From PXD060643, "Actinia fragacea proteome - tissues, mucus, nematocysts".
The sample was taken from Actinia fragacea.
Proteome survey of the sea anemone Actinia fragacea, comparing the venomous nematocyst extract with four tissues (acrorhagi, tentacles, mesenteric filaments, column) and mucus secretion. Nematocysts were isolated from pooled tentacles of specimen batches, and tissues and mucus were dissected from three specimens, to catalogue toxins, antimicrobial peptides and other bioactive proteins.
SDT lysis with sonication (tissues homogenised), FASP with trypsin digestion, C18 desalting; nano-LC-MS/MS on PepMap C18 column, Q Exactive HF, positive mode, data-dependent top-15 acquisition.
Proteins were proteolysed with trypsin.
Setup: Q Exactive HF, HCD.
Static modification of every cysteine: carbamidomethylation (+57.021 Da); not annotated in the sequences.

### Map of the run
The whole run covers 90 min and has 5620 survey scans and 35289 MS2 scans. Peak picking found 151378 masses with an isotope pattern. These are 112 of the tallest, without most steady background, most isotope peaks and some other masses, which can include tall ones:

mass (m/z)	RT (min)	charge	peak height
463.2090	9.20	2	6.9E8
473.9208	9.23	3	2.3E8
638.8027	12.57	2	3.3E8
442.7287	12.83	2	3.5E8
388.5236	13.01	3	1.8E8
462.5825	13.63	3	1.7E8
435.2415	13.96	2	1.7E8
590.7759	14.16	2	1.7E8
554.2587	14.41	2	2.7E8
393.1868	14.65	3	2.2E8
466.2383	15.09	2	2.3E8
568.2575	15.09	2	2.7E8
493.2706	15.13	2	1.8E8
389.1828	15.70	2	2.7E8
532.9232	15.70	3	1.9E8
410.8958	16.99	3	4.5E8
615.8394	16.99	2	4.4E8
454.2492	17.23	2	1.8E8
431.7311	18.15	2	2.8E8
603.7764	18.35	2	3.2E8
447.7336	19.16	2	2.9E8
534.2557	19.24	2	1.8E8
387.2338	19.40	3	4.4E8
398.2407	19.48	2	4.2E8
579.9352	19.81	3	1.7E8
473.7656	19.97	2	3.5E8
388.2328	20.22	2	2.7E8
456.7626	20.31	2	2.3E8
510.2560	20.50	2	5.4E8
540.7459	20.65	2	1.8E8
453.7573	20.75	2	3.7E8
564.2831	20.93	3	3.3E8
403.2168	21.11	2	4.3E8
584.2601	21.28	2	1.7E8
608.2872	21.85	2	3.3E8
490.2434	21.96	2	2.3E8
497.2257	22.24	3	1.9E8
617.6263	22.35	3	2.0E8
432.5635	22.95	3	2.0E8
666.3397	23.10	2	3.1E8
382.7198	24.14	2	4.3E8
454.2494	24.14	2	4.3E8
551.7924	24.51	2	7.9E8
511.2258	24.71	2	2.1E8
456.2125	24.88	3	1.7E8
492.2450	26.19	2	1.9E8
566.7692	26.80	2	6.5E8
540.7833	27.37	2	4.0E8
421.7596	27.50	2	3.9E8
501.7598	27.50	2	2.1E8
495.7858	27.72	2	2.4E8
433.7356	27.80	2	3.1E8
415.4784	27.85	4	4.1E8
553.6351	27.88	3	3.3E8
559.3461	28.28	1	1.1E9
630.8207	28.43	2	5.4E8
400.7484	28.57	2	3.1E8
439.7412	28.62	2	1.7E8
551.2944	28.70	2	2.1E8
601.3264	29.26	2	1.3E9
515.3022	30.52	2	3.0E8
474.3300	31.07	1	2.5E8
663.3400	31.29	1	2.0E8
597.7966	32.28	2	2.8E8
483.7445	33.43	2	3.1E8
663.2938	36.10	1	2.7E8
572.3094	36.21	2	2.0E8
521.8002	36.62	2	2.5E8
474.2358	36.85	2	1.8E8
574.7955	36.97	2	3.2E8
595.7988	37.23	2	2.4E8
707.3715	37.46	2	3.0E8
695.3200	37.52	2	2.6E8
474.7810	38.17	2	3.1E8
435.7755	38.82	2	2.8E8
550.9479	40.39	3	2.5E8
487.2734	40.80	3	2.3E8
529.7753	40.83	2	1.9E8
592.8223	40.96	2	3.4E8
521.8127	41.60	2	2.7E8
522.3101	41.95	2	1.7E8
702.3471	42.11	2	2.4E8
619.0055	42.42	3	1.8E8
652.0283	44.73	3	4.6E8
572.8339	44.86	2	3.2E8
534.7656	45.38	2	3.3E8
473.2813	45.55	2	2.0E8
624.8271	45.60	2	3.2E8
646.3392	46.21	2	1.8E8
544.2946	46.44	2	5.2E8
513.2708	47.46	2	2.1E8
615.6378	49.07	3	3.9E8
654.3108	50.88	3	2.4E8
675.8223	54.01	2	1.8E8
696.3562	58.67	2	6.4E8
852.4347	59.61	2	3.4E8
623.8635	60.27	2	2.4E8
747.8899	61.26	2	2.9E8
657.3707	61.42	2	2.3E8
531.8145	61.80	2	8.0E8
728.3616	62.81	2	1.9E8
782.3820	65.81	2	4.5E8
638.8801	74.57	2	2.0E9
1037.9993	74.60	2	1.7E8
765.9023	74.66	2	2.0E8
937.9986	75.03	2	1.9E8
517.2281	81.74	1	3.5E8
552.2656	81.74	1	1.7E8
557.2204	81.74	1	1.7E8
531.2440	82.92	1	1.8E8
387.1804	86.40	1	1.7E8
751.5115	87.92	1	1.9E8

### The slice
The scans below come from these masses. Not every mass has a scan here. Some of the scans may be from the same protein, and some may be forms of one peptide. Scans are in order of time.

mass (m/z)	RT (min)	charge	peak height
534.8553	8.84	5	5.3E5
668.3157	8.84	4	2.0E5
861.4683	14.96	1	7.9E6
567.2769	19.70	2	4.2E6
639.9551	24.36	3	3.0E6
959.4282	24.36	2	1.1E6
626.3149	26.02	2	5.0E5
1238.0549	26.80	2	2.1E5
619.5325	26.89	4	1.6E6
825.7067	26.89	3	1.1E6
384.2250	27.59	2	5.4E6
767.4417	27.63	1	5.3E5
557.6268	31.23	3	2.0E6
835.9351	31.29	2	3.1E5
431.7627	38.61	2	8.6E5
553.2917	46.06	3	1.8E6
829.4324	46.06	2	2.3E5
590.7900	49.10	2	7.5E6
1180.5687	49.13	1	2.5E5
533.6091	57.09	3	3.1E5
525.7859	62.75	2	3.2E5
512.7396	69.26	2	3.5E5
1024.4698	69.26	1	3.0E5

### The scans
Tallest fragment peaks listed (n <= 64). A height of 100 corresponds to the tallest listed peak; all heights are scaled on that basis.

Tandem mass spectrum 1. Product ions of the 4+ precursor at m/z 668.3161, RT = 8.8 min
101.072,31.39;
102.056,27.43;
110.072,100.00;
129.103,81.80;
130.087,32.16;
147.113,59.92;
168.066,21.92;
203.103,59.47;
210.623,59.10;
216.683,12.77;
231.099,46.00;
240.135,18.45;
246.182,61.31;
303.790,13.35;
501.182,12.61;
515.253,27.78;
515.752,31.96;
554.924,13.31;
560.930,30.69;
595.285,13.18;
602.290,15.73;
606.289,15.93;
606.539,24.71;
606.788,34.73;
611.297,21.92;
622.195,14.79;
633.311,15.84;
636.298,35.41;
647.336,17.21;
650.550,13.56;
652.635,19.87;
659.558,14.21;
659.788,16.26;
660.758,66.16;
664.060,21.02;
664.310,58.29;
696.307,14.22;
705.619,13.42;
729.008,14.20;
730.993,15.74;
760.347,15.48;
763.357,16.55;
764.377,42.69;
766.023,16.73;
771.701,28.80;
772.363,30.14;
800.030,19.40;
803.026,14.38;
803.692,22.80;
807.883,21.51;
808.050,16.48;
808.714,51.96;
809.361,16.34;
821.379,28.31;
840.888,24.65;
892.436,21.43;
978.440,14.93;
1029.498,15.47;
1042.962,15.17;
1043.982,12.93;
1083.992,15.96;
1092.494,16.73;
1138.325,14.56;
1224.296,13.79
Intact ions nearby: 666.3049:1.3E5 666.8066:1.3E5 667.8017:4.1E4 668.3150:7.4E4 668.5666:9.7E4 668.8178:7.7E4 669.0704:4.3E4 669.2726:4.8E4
Putative peptide: TEQKVESSTHETFHHQTSNSEVK
ID confidence: confident
Protein: Lethal(2) giant larvae protein homolog 1-like isoform X1 (LOC116296285, A0A6P8I5D4, Actinia tenebrosa)
Fragment assignments: 147.113 (y1 +K); 246.182 (y2 +V); 764.377 (y7); 892.436 (y8 +Q); 1029.498 (y9 +H); 515.253 (y9^2); 772.363 (y13^2); 840.888 (y14^2 +H); 560.930 (y14^3); 978.440 (y17^2 +SST); 652.635 (y17^3); 1042.962 (y18^2 +E); 1092.494 (y19^2 +V); 231.099 (b2 +TE); 821.379 (b14^2); 636.298 (b16^3 +HQ); 766.023 (b20^3); 129.103 (y1-H2O); 130.087 (y1-NH3); 763.357 (y13-H2O^2); 1083.992 (y19-NH3^2); 203.103 (a2); 664.060 (precursor-NH3^4); 101.072 (Q immonium); 102.056 (E immonium); 110.072 (H immonium); 515.752 (y9^2 M+1); 664.310 (precursor-NH3^4 M+1)

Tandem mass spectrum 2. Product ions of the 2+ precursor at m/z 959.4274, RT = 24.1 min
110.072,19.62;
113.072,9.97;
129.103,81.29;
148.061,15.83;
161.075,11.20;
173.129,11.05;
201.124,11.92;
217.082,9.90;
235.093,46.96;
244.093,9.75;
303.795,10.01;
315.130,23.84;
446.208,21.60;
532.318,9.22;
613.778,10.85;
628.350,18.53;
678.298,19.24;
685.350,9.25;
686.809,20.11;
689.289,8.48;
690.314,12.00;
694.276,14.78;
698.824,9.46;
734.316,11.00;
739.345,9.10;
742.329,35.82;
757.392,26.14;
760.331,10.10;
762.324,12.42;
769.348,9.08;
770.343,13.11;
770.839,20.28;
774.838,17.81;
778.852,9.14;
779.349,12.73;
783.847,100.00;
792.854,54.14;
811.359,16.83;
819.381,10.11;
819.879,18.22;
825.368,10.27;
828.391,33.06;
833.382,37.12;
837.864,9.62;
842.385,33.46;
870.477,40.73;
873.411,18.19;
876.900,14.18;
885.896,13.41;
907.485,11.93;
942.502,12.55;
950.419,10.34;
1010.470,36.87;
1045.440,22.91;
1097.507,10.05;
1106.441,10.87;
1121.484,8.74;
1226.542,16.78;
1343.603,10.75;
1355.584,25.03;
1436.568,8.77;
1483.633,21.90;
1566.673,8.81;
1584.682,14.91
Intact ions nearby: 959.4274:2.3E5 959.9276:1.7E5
Putative peptide: GMKEENALHSEEQTVSE
ID confidence: confident
Protein: Lethal(2) giant larvae protein homolog 1-like isoform X1 (LOC116296285, A0A6P8I5D4, Actinia tenebrosa)
Fragment assignments: 148.061 (y1 +E); 235.093 (y2 +S); 1045.440 (y9); 1343.603 (y12 +NAL); 446.208 (b4); 689.289 (b6 +EN); 760.331 (b7 +A); 873.411 (b8 +L); 1010.470 (b9 +H); 1097.507 (b10 +S); 1226.542 (b11 +E); 613.778 (b11^2); 1355.584 (b12 +E); 678.298 (b12^2); 1483.633 (b13 +Q); 742.329 (b13^2); 1584.682 (b14 +T); 792.854 (b14^2); 842.385 (b15^2 +V); 885.896 (b16^2 +S); 217.082 (y2-H2O); 1566.673 (b14-H2O); 783.847 (b14-H2O^2); 833.382 (b15-H2O^2); 876.900 (b16-H2O^2); 161.075 (a2); 950.419 (precursor-H2O^2); 173.129 (TV-CO internal); 201.124 (TV internal); 244.093 (EN internal); 315.130 (ENA internal); 110.072 (H immonium)

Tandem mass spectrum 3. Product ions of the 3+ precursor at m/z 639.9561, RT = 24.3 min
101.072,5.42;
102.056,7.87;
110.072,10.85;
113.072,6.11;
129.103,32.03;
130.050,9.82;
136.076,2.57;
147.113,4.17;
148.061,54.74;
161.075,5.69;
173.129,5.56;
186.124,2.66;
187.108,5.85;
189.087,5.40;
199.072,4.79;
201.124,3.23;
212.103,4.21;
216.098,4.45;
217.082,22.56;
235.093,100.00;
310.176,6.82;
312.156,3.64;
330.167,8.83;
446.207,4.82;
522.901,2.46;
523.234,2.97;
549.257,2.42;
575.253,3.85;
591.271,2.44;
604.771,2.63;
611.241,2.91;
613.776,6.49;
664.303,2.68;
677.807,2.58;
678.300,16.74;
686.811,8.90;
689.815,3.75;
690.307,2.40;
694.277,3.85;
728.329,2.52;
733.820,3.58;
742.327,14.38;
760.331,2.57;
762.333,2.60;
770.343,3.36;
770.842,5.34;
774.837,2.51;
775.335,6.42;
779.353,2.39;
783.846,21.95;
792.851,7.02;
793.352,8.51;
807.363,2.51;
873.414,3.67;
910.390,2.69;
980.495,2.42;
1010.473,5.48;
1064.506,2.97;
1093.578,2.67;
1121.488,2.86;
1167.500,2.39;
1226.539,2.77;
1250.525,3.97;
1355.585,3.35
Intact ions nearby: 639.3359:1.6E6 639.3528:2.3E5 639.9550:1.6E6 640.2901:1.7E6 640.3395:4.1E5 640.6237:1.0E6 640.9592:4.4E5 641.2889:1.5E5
Same neutral mass as scan 2, at another charge and at about the same time. Shared peaks include that scan's b11, b11^2, b12, b12^2, b13^2, b14^2, y1 and y2.
Putative peptide: GMKEENALHSEEQTVSE
ID confidence: confident
Protein: Lethal(2) giant larvae protein homolog 1-like isoform X1 (LOC116296285, A0A6P8I5D4, Actinia tenebrosa)
Fragment assignments: 148.061 (y1 +E); 235.093 (y2 +S); 446.207 (b4); 575.253 (b5 +E); 760.331 (b7 +NA); 873.414 (b8 +L); 1010.473 (b9 +H); 549.257 (b10^2 +S); 1226.539 (b11 +E); 613.776 (b11^2); 1355.585 (b12 +E); 678.300 (b12^2); 742.327 (b13^2 +Q); 792.851 (b14^2 +T); 130.050 (y1-H2O); 217.082 (y2-H2O); 604.771 (b11-H2O^2); 733.820 (b13-NH3^2); 783.846 (b14-H2O^2); 161.075 (a2); 173.129 (TV-CO internal); 187.108 (VS internal); 201.124 (TV internal); 101.072 (Q immonium); 102.056 (E immonium); 110.072 (H immonium); 793.352 (b14^2 M+1)

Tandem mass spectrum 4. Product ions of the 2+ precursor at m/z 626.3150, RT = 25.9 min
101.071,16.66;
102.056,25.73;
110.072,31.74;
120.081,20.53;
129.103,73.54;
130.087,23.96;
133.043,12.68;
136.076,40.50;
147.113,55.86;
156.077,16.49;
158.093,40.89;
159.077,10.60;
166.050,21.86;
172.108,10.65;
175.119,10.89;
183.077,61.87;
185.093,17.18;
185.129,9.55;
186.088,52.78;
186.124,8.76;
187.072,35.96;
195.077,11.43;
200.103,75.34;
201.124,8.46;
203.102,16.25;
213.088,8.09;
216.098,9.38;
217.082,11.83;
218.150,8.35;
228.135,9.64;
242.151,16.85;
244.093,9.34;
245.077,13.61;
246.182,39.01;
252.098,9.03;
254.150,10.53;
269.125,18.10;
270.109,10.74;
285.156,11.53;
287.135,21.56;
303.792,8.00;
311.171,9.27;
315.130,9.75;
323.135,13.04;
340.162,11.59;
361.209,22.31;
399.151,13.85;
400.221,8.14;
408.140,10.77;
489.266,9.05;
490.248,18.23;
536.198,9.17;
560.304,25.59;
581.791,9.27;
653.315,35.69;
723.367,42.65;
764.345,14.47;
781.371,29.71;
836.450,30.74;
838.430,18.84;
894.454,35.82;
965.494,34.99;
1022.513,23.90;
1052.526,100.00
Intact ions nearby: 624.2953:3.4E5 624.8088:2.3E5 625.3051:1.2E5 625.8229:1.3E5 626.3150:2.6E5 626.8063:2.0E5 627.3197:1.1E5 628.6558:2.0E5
Putative peptide: AQSALQYEDVK
ID confidence: confident
Protein: Vacuolar protein sorting-associated protein VTA1 homolog (LOC116304256, A0A6P8IUH1, Actinia tenebrosa)
Fragment assignments: 147.113 (y1 +K); 246.182 (y2 +V); 361.209 (y3 +D); 490.248 (y4 +E); 653.315 (y5 +Y); 781.371 (y6 +Q); 894.454 (y7 +L); 965.494 (y8 +A); 1052.526 (y9 +S); 200.103 (b2 +AQ); 287.135 (b3 +S); 129.103 (y1-H2O); 130.087 (y1-NH3); 764.345 (y6-NH3); 581.791 (y10-H2O^2); 183.077 (b2-NH3); 269.125 (b3-H2O); 270.109 (b3-NH3); 340.162 (b4-H2O); 172.108 (a2); 159.077 (SA internal); 185.129 (AL internal); 216.098 (QS internal); 217.082 (ED-CO internal); 242.151 (LQ internal); 245.077 (ED internal); 400.221 (QSAL internal); 408.140 (YED internal); 536.198 (QYED internal); 101.071 (Q immonium); 102.056 (E immonium); 136.076 (Y immonium)

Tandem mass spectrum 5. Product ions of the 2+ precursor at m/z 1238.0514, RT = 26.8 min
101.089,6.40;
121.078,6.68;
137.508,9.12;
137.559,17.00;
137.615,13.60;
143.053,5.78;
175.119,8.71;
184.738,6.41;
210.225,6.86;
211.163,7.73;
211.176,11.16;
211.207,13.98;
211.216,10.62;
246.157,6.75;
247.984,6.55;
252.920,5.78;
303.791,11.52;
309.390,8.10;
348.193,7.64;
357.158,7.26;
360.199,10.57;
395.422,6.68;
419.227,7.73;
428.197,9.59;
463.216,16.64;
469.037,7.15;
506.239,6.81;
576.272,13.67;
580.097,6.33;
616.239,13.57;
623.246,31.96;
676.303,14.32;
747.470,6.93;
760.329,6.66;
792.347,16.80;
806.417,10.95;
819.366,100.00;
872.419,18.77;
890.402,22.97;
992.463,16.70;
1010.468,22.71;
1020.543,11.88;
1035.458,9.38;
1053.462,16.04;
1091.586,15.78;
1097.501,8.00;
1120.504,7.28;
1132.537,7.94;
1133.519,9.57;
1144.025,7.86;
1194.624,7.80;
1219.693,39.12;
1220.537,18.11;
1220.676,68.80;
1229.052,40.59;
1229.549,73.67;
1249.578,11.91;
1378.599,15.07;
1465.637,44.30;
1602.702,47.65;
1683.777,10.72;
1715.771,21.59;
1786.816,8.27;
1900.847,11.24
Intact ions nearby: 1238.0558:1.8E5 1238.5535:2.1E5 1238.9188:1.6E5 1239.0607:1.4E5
Compared with scan 3, the neutral mass is about 557.24 Da heavier. The peaks in common include scan 3's b7 and b9. Shifted by that mass: scan 3's y2 to 792.347 (y7 here).
Putative peptide: GMKEENALHSEEQTVSESENAR
ID confidence: probable
Protein: Lethal(2) giant larvae protein homolog 1-like isoform X1 (LOC116296285, A0A6P8I5D4, Actinia tenebrosa)
Fragment assignments: 175.119 (y1 +R); 246.157 (y2 +A); 360.199 (y3 +N); 576.272 (y5 +SE); 792.347 (y7 +SE); 992.463 (y9 +TV); 1120.504 (y10 +Q); 1249.578 (y11 +E); 1378.599 (y12 +E); 1465.637 (y13 +S); 1602.702 (y14 +H); 1715.771 (y15 +L); 1786.816 (y16 +A); 1900.847 (y17 +N); 1144.025 (y20^2 +KEE); 760.329 (b7); 1010.468 (b9 +LH); 1097.501 (b10 +S); 1683.777 (b15); 428.197 (b4-H2O); 1229.052 (precursor-H2O^2); 1229.549 (precursor-NH3^2)

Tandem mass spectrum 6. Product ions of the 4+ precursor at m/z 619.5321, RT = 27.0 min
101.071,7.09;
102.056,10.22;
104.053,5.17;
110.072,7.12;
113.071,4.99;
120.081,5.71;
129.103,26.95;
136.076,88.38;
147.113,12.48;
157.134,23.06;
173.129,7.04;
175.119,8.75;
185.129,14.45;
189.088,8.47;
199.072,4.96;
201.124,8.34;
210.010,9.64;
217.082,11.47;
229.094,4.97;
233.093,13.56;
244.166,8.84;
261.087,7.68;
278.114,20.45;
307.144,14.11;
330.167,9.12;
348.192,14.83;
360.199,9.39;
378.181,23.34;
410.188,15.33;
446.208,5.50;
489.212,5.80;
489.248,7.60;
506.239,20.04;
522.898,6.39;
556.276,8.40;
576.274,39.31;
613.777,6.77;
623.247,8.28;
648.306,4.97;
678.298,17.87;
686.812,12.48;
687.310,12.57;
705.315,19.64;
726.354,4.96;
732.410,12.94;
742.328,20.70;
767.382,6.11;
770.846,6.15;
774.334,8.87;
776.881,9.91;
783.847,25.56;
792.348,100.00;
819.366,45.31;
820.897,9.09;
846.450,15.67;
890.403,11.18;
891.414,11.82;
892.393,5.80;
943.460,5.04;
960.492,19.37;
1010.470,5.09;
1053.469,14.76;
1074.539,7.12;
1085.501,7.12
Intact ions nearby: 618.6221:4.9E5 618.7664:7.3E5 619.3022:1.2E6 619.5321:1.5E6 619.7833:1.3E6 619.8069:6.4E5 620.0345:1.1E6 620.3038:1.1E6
The same neutral mass as scan 5, at another charge and at about the same time. Recurring here: scan 5's b9, y1, y3, y5 and y7.
Putative peptide: GMKEENALHSEEQTVSESENAR
ID confidence: confident
Protein: Lethal(2) giant larvae protein homolog 1-like isoform X1 (LOC116296285, A0A6P8I5D4, Actinia tenebrosa)
Fragment assignments: 175.119 (y1 +R); 360.199 (y3 +NA); 576.274 (y5 +SE); 705.315 (y6 +E); 792.348 (y7 +S); 891.414 (y8 +V); 446.208 (b4); 1010.470 (b9); 613.777 (b11^2 +SE); 678.298 (b12^2 +E); 742.328 (b13^2 +Q); 687.310 (y6-H2O); 774.334 (y7-H2O); 783.847 (b14-H2O^2); 101.071 (Q immonium); 102.056 (E immonium); 104.053 (M immonium); 110.072 (H immonium)

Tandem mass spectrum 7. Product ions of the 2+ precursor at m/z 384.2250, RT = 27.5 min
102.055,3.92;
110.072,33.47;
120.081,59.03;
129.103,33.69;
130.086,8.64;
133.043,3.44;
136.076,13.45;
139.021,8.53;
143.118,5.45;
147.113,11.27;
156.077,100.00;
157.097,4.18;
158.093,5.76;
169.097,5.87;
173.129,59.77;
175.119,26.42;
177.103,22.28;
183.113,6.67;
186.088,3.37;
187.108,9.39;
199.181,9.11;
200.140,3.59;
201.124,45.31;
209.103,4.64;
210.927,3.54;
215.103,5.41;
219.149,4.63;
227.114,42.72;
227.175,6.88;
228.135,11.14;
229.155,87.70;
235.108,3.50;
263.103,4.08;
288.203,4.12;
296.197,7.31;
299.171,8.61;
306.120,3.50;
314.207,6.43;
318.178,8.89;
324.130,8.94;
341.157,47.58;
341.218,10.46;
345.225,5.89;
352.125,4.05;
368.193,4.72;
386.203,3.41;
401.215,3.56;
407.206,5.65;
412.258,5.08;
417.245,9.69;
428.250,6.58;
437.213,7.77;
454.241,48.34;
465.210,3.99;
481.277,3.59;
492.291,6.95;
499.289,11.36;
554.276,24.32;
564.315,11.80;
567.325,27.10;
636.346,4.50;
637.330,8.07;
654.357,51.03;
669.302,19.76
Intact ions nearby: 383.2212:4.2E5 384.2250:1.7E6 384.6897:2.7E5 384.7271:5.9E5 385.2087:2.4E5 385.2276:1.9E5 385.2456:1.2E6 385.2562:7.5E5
Putative peptide: ISIINAH
ID confidence: confident
Protein: Lethal(2) giant larvae protein homolog 1-like isoform X1 (LOC116296285, A0A6P8I5D4, Actinia tenebrosa)
Fragment assignments: 156.077 (y1 +H); 227.114 (y2 +A); 341.157 (y3 +N); 454.241 (y4 +I); 567.325 (y5 +I); 654.357 (y6 +S); 201.124 (b2 +IS); 314.207 (b3 +I); 209.103 (y2-H2O); 324.130 (y3-NH3); 437.213 (y4-NH3); 636.346 (y6-H2O); 637.330 (y6-NH3); 183.113 (b2-H2O); 296.197 (b3-H2O); 173.129 (a2); 158.093 (NA-CO internal); 186.088 (NA internal); 199.181 (II-CO internal); 200.140 (IN-CO internal); 227.175 (II internal); 228.135 (IN internal); 299.171 (INA internal); 341.218 (IIN internal); 412.258 (IINA internal); 428.250 (SIIN internal); 110.072 (H immonium)

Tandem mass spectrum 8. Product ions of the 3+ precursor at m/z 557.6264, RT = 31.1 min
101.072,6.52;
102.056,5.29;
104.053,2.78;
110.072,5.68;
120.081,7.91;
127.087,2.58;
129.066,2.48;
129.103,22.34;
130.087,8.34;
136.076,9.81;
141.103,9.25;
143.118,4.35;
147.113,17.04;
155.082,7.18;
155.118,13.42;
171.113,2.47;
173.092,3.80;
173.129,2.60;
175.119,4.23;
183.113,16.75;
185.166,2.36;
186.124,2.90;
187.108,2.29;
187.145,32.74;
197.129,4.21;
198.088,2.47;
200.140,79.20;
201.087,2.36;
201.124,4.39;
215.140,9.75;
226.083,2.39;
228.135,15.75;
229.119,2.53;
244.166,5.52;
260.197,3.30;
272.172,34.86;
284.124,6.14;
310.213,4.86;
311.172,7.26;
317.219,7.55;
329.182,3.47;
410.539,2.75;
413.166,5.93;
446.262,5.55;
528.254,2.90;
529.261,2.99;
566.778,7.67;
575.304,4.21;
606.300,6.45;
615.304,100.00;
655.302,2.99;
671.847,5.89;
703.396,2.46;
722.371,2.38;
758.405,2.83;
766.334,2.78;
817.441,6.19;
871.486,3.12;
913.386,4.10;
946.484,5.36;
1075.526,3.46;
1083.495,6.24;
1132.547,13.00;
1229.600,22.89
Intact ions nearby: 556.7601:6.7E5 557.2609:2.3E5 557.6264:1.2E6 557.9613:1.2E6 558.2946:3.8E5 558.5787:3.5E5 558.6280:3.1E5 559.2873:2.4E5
Putative peptide: NITLPGEENKEEGLK
ID confidence: confident
Protein: Lethal(2) giant larvae protein homolog 1-like isoform X1 (LOC116296285, A0A6P8I5D4, Actinia tenebrosa)
Fragment assignments: 147.113 (y1 +K); 260.197 (y2 +L); 317.219 (y3 +G); 446.262 (y4 +E); 575.304 (y5 +E); 703.396 (y6 +K); 817.441 (y7 +N); 946.484 (y8 +E); 1075.526 (y9 +E); 1132.547 (y10 +G); 566.778 (y10^2); 1229.600 (y11 +P); 615.304 (y11^2); 671.847 (y12^2 +L); 722.371 (y13^2 +T); 228.135 (b2 +NI); 329.182 (b3 +T); 129.103 (y1-H2O); 130.087 (y1-NH3); 529.261 (y9-H2O^2); 606.300 (y11-H2O^2); 311.172 (b3-H2O); 200.140 (a2); 127.087 (PG-CO internal); 143.118 (GL-CO internal); 155.082 (PG internal); 171.113 (GL internal); 187.145 (IT-CO internal); 197.129 (IT-H2O internal); 215.140 (IT internal); 284.124 (PGE internal); 413.166 (PGEE internal); 655.302 (PGEENK internal); 102.056 (E immonium)

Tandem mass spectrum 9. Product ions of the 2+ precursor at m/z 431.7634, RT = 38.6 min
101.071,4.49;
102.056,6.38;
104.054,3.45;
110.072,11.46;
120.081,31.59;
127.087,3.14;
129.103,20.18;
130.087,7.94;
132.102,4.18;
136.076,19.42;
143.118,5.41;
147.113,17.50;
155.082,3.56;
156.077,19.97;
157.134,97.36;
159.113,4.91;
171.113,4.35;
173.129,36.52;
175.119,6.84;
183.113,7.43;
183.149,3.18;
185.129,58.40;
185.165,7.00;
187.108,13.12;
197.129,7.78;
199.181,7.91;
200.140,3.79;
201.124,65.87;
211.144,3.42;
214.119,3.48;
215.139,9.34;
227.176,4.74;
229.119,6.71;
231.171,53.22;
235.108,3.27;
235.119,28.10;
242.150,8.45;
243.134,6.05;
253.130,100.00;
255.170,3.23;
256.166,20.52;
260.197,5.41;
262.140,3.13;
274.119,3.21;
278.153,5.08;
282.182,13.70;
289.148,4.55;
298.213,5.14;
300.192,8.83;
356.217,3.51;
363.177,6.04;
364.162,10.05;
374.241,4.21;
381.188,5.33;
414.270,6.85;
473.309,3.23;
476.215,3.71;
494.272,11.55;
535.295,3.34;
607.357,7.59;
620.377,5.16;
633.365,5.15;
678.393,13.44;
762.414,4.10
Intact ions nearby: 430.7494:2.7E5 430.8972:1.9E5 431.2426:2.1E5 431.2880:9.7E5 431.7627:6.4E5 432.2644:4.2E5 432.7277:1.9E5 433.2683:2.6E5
Putative peptide: ALAILQPH
ID confidence: confident
Protein: Vacuolar protein sorting-associated protein VTA1 homolog (LOC116304256, A0A6P8IUH1, Actinia tenebrosa)
Fragment assignments: 156.077 (y1 +H); 253.130 (y2 +P); 381.188 (y3 +Q); 494.272 (y4 +L); 607.357 (y5 +I); 678.393 (y6 +A); 185.129 (b2 +AL); 256.166 (b3 +A); 235.119 (y2-H2O); 363.177 (y3-H2O); 364.162 (y3-NH3); 157.134 (a2); 199.181 (IL-CO internal); 227.176 (IL internal); 242.150 (LQ internal); 298.213 (LAI internal); 101.071 (Q immonium); 110.072 (H immonium)

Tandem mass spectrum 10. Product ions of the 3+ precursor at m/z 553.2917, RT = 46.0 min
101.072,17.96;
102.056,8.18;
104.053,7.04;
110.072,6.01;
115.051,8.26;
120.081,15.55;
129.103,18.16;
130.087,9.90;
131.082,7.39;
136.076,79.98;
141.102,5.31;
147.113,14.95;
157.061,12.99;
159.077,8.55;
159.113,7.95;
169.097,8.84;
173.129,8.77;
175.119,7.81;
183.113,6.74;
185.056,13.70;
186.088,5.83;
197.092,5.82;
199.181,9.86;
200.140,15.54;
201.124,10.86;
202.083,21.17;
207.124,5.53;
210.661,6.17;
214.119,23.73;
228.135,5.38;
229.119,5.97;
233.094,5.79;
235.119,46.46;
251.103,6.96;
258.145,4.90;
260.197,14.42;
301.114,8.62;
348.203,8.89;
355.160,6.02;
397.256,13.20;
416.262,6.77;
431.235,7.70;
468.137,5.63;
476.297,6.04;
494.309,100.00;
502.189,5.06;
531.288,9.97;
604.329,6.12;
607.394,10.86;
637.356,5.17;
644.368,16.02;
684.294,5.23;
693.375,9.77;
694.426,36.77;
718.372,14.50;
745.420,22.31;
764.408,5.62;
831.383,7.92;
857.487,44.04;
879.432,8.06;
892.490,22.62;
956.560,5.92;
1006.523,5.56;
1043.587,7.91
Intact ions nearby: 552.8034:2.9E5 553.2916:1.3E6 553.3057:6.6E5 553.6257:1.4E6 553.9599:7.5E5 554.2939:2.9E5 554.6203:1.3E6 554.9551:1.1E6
Putative peptide: SNQGDLSVYSIPHLK
ID confidence: confident
Protein: Lethal(2) giant larvae protein homolog 1-like isoform X1 (LOC116296285, A0A6P8I5D4, Actinia tenebrosa)
Fragment assignments: 147.113 (y1 +K); 260.197 (y2 +L); 397.256 (y3 +H); 494.309 (y4 +P); 607.394 (y5 +I); 694.426 (y6 +S); 857.487 (y7 +Y); 956.560 (y8 +V); 1043.587 (y9 +S); 202.083 (b2 +SN); 502.189 (b5 +QGD); 129.103 (y1-H2O); 130.087 (y1-NH3); 476.297 (y4-H2O); 185.056 (b2-NH3); 684.294 (b7-H2O); 173.129 (LS-CO internal); 183.113 (LS-H2O internal); 186.088 (QG internal); 201.124 (LS internal); 207.124 (PH-CO internal); 229.119 (DL internal); 233.094 (YS-H2O internal); 235.119 (PH internal); 251.103 (YS internal); 301.114 (QGD internal); 348.203 (IPH internal); 101.072 (Q immonium); 110.072 (H immonium); 136.076 (Y immonium)

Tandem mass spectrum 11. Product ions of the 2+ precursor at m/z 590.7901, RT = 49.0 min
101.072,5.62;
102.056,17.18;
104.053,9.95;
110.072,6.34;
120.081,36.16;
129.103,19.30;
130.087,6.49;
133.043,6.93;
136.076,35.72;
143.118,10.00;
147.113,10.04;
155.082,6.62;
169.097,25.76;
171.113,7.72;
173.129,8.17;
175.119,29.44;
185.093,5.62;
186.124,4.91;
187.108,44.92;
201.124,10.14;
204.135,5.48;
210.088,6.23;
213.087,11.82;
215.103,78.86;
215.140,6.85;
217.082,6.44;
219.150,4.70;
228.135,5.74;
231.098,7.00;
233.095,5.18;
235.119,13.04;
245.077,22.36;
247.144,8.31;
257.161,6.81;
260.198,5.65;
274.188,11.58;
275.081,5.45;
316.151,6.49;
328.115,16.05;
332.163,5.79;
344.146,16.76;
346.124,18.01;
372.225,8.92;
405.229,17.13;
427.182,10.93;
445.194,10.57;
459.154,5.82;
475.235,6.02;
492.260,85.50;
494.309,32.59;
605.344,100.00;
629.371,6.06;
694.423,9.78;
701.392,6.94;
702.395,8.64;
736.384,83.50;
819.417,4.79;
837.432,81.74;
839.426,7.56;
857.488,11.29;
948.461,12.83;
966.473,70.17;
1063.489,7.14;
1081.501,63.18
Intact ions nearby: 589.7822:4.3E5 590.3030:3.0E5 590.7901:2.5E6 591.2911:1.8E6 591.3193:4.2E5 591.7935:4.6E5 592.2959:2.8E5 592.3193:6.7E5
Putative peptide: VDETMLSMVR
ID confidence: confident
Protein: Lethal(2) giant larvae protein homolog 1-like isoform X1 (LOC116296285, A0A6P8I5D4, Actinia tenebrosa)
Fragment assignments: 175.119 (y1 +R); 274.188 (y2 +V); 405.229 (y3 +M); 492.260 (y4 +S); 605.344 (y5 +L); 736.384 (y6 +M); 837.432 (y7 +T); 966.473 (y8 +E); 1081.501 (y9 +D); 215.103 (b2 +VD); 344.146 (b3 +E); 445.194 (b4 +T); 257.161 (y2-NH3); 475.235 (y4-NH3); 819.417 (y7-H2O); 948.461 (y8-H2O); 1063.489 (y9-H2O); 427.182 (b4-H2O); 187.108 (a2); 316.151 (a3); 173.129 (LS-CO internal); 201.124 (LS internal); 213.087 (ET-H2O internal); 217.082 (DE-CO internal); 231.098 (ET internal); 233.095 (TM internal); 245.077 (DE internal); 328.115 (DET-H2O internal); 332.163 (MLS internal); 346.124 (DET internal); 102.056 (E immonium); 104.053 (M immonium)

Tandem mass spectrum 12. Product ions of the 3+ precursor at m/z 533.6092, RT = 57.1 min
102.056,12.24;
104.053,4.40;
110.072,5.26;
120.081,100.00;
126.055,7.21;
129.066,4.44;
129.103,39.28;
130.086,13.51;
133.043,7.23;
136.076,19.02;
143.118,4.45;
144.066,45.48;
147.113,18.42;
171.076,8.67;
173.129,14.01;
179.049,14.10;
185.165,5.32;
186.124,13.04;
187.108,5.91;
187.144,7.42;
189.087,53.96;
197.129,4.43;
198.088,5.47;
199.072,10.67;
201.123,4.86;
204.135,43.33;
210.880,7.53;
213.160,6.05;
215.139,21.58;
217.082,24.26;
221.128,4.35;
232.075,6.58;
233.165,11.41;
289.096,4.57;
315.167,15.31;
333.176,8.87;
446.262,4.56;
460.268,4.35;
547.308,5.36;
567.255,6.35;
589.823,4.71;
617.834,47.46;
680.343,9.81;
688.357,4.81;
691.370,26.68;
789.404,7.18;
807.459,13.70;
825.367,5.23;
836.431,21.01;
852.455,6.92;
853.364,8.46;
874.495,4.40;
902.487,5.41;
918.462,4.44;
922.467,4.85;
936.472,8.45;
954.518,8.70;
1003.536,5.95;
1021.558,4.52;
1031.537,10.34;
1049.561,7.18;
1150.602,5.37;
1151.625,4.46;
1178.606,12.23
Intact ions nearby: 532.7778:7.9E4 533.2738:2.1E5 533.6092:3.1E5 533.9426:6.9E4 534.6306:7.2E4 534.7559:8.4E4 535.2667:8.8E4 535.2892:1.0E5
Putative peptide: DTFGVRPMFTLEGK with an M+1 precursor
ID confidence: confident
Protein: Asparagine synthetase [glutamine-hydrolyzing] (LOC116301825, A0A6P8IIX7, Actinia tenebrosa)
Fragment assignments: 147.113 (y1 +K); 204.135 (y2 +G); 333.176 (y3 +E); 446.262 (y4 +L); 547.308 (y5 +T); 922.467 (y8 +PMF); 617.834 (y11^2 +GVR); 691.370 (y12^2 +F); 217.082 (b2 +DT); 129.103 (y1-H2O); 130.086 (y1-NH3); 186.124 (y2-H2O); 187.108 (y2-NH3); 315.167 (y3-H2O); 199.072 (b2-H2O); 189.087 (a2); 187.144 (TL-CO internal); 197.129 (TL-H2O internal); 215.139 (TL internal); 460.268 (FGVR internal); 102.056 (E immonium); 104.053 (M immonium); 120.081 (F immonium)

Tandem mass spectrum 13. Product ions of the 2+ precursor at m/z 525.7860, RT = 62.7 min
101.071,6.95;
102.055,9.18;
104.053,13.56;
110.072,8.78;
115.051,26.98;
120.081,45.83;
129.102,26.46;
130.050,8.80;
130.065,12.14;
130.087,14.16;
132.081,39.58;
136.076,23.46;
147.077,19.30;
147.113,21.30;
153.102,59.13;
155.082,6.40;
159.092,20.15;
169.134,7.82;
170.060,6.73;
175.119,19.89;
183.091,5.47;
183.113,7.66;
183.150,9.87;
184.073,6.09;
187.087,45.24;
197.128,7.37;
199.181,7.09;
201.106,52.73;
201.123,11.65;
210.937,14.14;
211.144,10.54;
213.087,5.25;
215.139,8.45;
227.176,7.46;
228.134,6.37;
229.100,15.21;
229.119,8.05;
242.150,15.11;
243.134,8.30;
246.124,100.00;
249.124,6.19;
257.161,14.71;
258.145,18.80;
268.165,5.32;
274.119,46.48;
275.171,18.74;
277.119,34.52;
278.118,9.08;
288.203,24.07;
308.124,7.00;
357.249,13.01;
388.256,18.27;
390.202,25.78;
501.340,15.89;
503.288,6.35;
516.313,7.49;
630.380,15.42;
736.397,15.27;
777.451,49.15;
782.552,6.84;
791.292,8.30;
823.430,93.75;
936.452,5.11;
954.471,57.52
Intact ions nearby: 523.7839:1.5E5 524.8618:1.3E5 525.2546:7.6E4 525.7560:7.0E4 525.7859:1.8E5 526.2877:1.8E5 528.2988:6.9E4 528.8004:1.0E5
Putative peptide: SWFEILQK
ID confidence: confident
Protein: Asparagine synthetase [glutamine-hydrolyzing] (LOC116301825, A0A6P8IIX7, Actinia tenebrosa)
Fragment assignments: 147.113 (y1 +K); 275.171 (y2 +Q); 388.256 (y3 +L); 501.340 (y4 +I); 630.380 (y5 +E); 777.451 (y6 +F); 274.119 (b2 +SW); 129.102 (y1-H2O); 130.087 (y1-NH3); 257.161 (y2-H2O); 258.145 (y2-NH3); 246.124 (a2); 390.202 (FEI internal); 503.288 (FEIL internal); 101.071 (Q immonium); 102.055 (E immonium); 120.081 (F immonium); 159.092 (W immonium)

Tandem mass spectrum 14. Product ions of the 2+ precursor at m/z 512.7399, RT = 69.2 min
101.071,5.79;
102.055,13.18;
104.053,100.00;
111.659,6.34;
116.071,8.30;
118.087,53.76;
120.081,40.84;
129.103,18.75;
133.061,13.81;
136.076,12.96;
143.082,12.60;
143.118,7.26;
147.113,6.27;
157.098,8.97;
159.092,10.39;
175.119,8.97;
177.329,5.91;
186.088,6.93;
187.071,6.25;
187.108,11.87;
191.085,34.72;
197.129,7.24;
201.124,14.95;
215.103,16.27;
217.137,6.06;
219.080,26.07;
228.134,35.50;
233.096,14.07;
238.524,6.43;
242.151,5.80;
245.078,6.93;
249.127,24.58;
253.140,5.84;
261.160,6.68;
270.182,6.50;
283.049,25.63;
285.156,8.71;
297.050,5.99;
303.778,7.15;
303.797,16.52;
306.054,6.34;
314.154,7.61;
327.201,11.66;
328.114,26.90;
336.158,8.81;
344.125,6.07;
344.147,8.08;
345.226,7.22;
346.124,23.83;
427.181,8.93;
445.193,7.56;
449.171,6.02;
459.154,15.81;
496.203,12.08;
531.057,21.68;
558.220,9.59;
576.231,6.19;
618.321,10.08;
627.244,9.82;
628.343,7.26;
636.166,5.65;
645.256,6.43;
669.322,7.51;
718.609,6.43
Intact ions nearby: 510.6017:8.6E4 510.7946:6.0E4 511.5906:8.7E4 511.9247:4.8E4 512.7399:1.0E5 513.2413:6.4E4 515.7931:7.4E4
Relative to scan 11, the neutral mass is about 156.10 Da lighter. Recurring here: that scan's b2, b3 and b4. Moved by the same mass: that scan's y2 to 118.087 (y1 here), y3 to 249.127 (y2 here), y4 to 336.158 (y3 here).
Putative peptide: VDETMLSMV
ID confidence: confident
Protein: Lethal(2) giant larvae protein homolog 1-like isoform X1 (LOC116296285, A0A6P8I5D4, Actinia tenebrosa)
Fragment assignments: 118.087 (y1 +V); 249.127 (y2 +M); 336.158 (y3 +S); 215.103 (b2 +VD); 344.147 (b3 +E); 445.193 (b4 +T); 576.231 (b5 +M); 427.181 (b4-H2O); 558.220 (b5-H2O); 187.108 (a2); 328.114 (DET-H2O internal); 346.124 (DET internal); 102.055 (E immonium); 104.053 (M immonium)

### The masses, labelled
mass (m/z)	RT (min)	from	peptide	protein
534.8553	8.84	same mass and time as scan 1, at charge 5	TEQKVESSTHETFHHQTSNSEVK	Lethal(2) giant larvae protein homolog 1-like isoform X1 (A0A6P8I5D4)
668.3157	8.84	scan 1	TEQKVESSTHETFHHQTSNSEVK	Lethal(2) giant larvae protein homolog 1-like isoform X1 (A0A6P8I5D4)
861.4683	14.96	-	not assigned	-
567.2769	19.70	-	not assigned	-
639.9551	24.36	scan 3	GMKEENALHSEEQTVSE	Lethal(2) giant larvae protein homolog 1-like isoform X1 (A0A6P8I5D4)
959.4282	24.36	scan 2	GMKEENALHSEEQTVSE	Lethal(2) giant larvae protein homolog 1-like isoform X1 (A0A6P8I5D4)
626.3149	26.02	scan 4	AQSALQYEDVK	Vacuolar protein sorting-associated protein VTA1 homolog (A0A6P8IUH1)
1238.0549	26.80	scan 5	GMKEENALHSEEQTVSESENAR	Lethal(2) giant larvae protein homolog 1-like isoform X1 (A0A6P8I5D4)
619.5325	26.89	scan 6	GMKEENALHSEEQTVSESENAR	Lethal(2) giant larvae protein homolog 1-like isoform X1 (A0A6P8I5D4)
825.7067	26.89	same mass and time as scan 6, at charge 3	GMKEENALHSEEQTVSESENAR	Lethal(2) giant larvae protein homolog 1-like isoform X1 (A0A6P8I5D4)
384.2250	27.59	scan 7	ISIINAH	Lethal(2) giant larvae protein homolog 1-like isoform X1 (A0A6P8I5D4)
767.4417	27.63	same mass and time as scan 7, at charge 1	ISIINAH	Lethal(2) giant larvae protein homolog 1-like isoform X1 (A0A6P8I5D4)
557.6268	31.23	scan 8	NITLPGEENKEEGLK	Lethal(2) giant larvae protein homolog 1-like isoform X1 (A0A6P8I5D4)
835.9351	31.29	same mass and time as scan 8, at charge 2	NITLPGEENKEEGLK	Lethal(2) giant larvae protein homolog 1-like isoform X1 (A0A6P8I5D4)
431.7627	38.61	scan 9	ALAILQPH	Vacuolar protein sorting-associated protein VTA1 homolog (A0A6P8IUH1)
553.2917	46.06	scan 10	SNQGDLSVYSIPHLK	Lethal(2) giant larvae protein homolog 1-like isoform X1 (A0A6P8I5D4)
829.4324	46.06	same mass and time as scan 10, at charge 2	SNQGDLSVYSIPHLK	Lethal(2) giant larvae protein homolog 1-like isoform X1 (A0A6P8I5D4)
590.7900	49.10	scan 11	VDETMLSMVR	Lethal(2) giant larvae protein homolog 1-like isoform X1 (A0A6P8I5D4)
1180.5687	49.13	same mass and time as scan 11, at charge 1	VDETMLSMVR	Lethal(2) giant larvae protein homolog 1-like isoform X1 (A0A6P8I5D4)
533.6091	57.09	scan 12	DTFGVRPMFTLEGK with an M+1 precursor	Asparagine synthetase [glutamine-hydrolyzing] (A0A6P8IIX7)
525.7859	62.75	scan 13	SWFEILQK	Asparagine synthetase [glutamine-hydrolyzing] (A0A6P8IIX7)
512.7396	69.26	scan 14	VDETMLSMV	Lethal(2) giant larvae protein homolog 1-like isoform X1 (A0A6P8I5D4)
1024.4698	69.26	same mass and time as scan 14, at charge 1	VDETMLSMV	Lethal(2) giant larvae protein homolog 1-like isoform X1 (A0A6P8I5D4)

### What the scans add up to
- Scans 1, 2, 3, 5, 6, 7, 8, 10, 11 and 14: 8 peptides of Lethal(2) giant larvae protein homolog 1-like isoform X1 (LOC116296285, A0A6P8I5D4, Actinia tenebrosa). These scans cover residues 693-702, 734-748, 831-837, 854-868 and 1051-1095 of its 1192 residues.
- Scans 4 and 9: 2 peptides of Vacuolar protein sorting-associated protein VTA1 homolog (LOC116304256, A0A6P8IUH1, Actinia tenebrosa). These scans cover residues 260-270 and 279-286 of its 286 residues.
- Scans 12 and 13: 2 peptides of Asparagine synthetase [glutamine-hydrolyzing] (LOC116301825, A0A6P8IIX7, Actinia tenebrosa). These scans cover residues 137-150 and 480-487 of its 556 residues.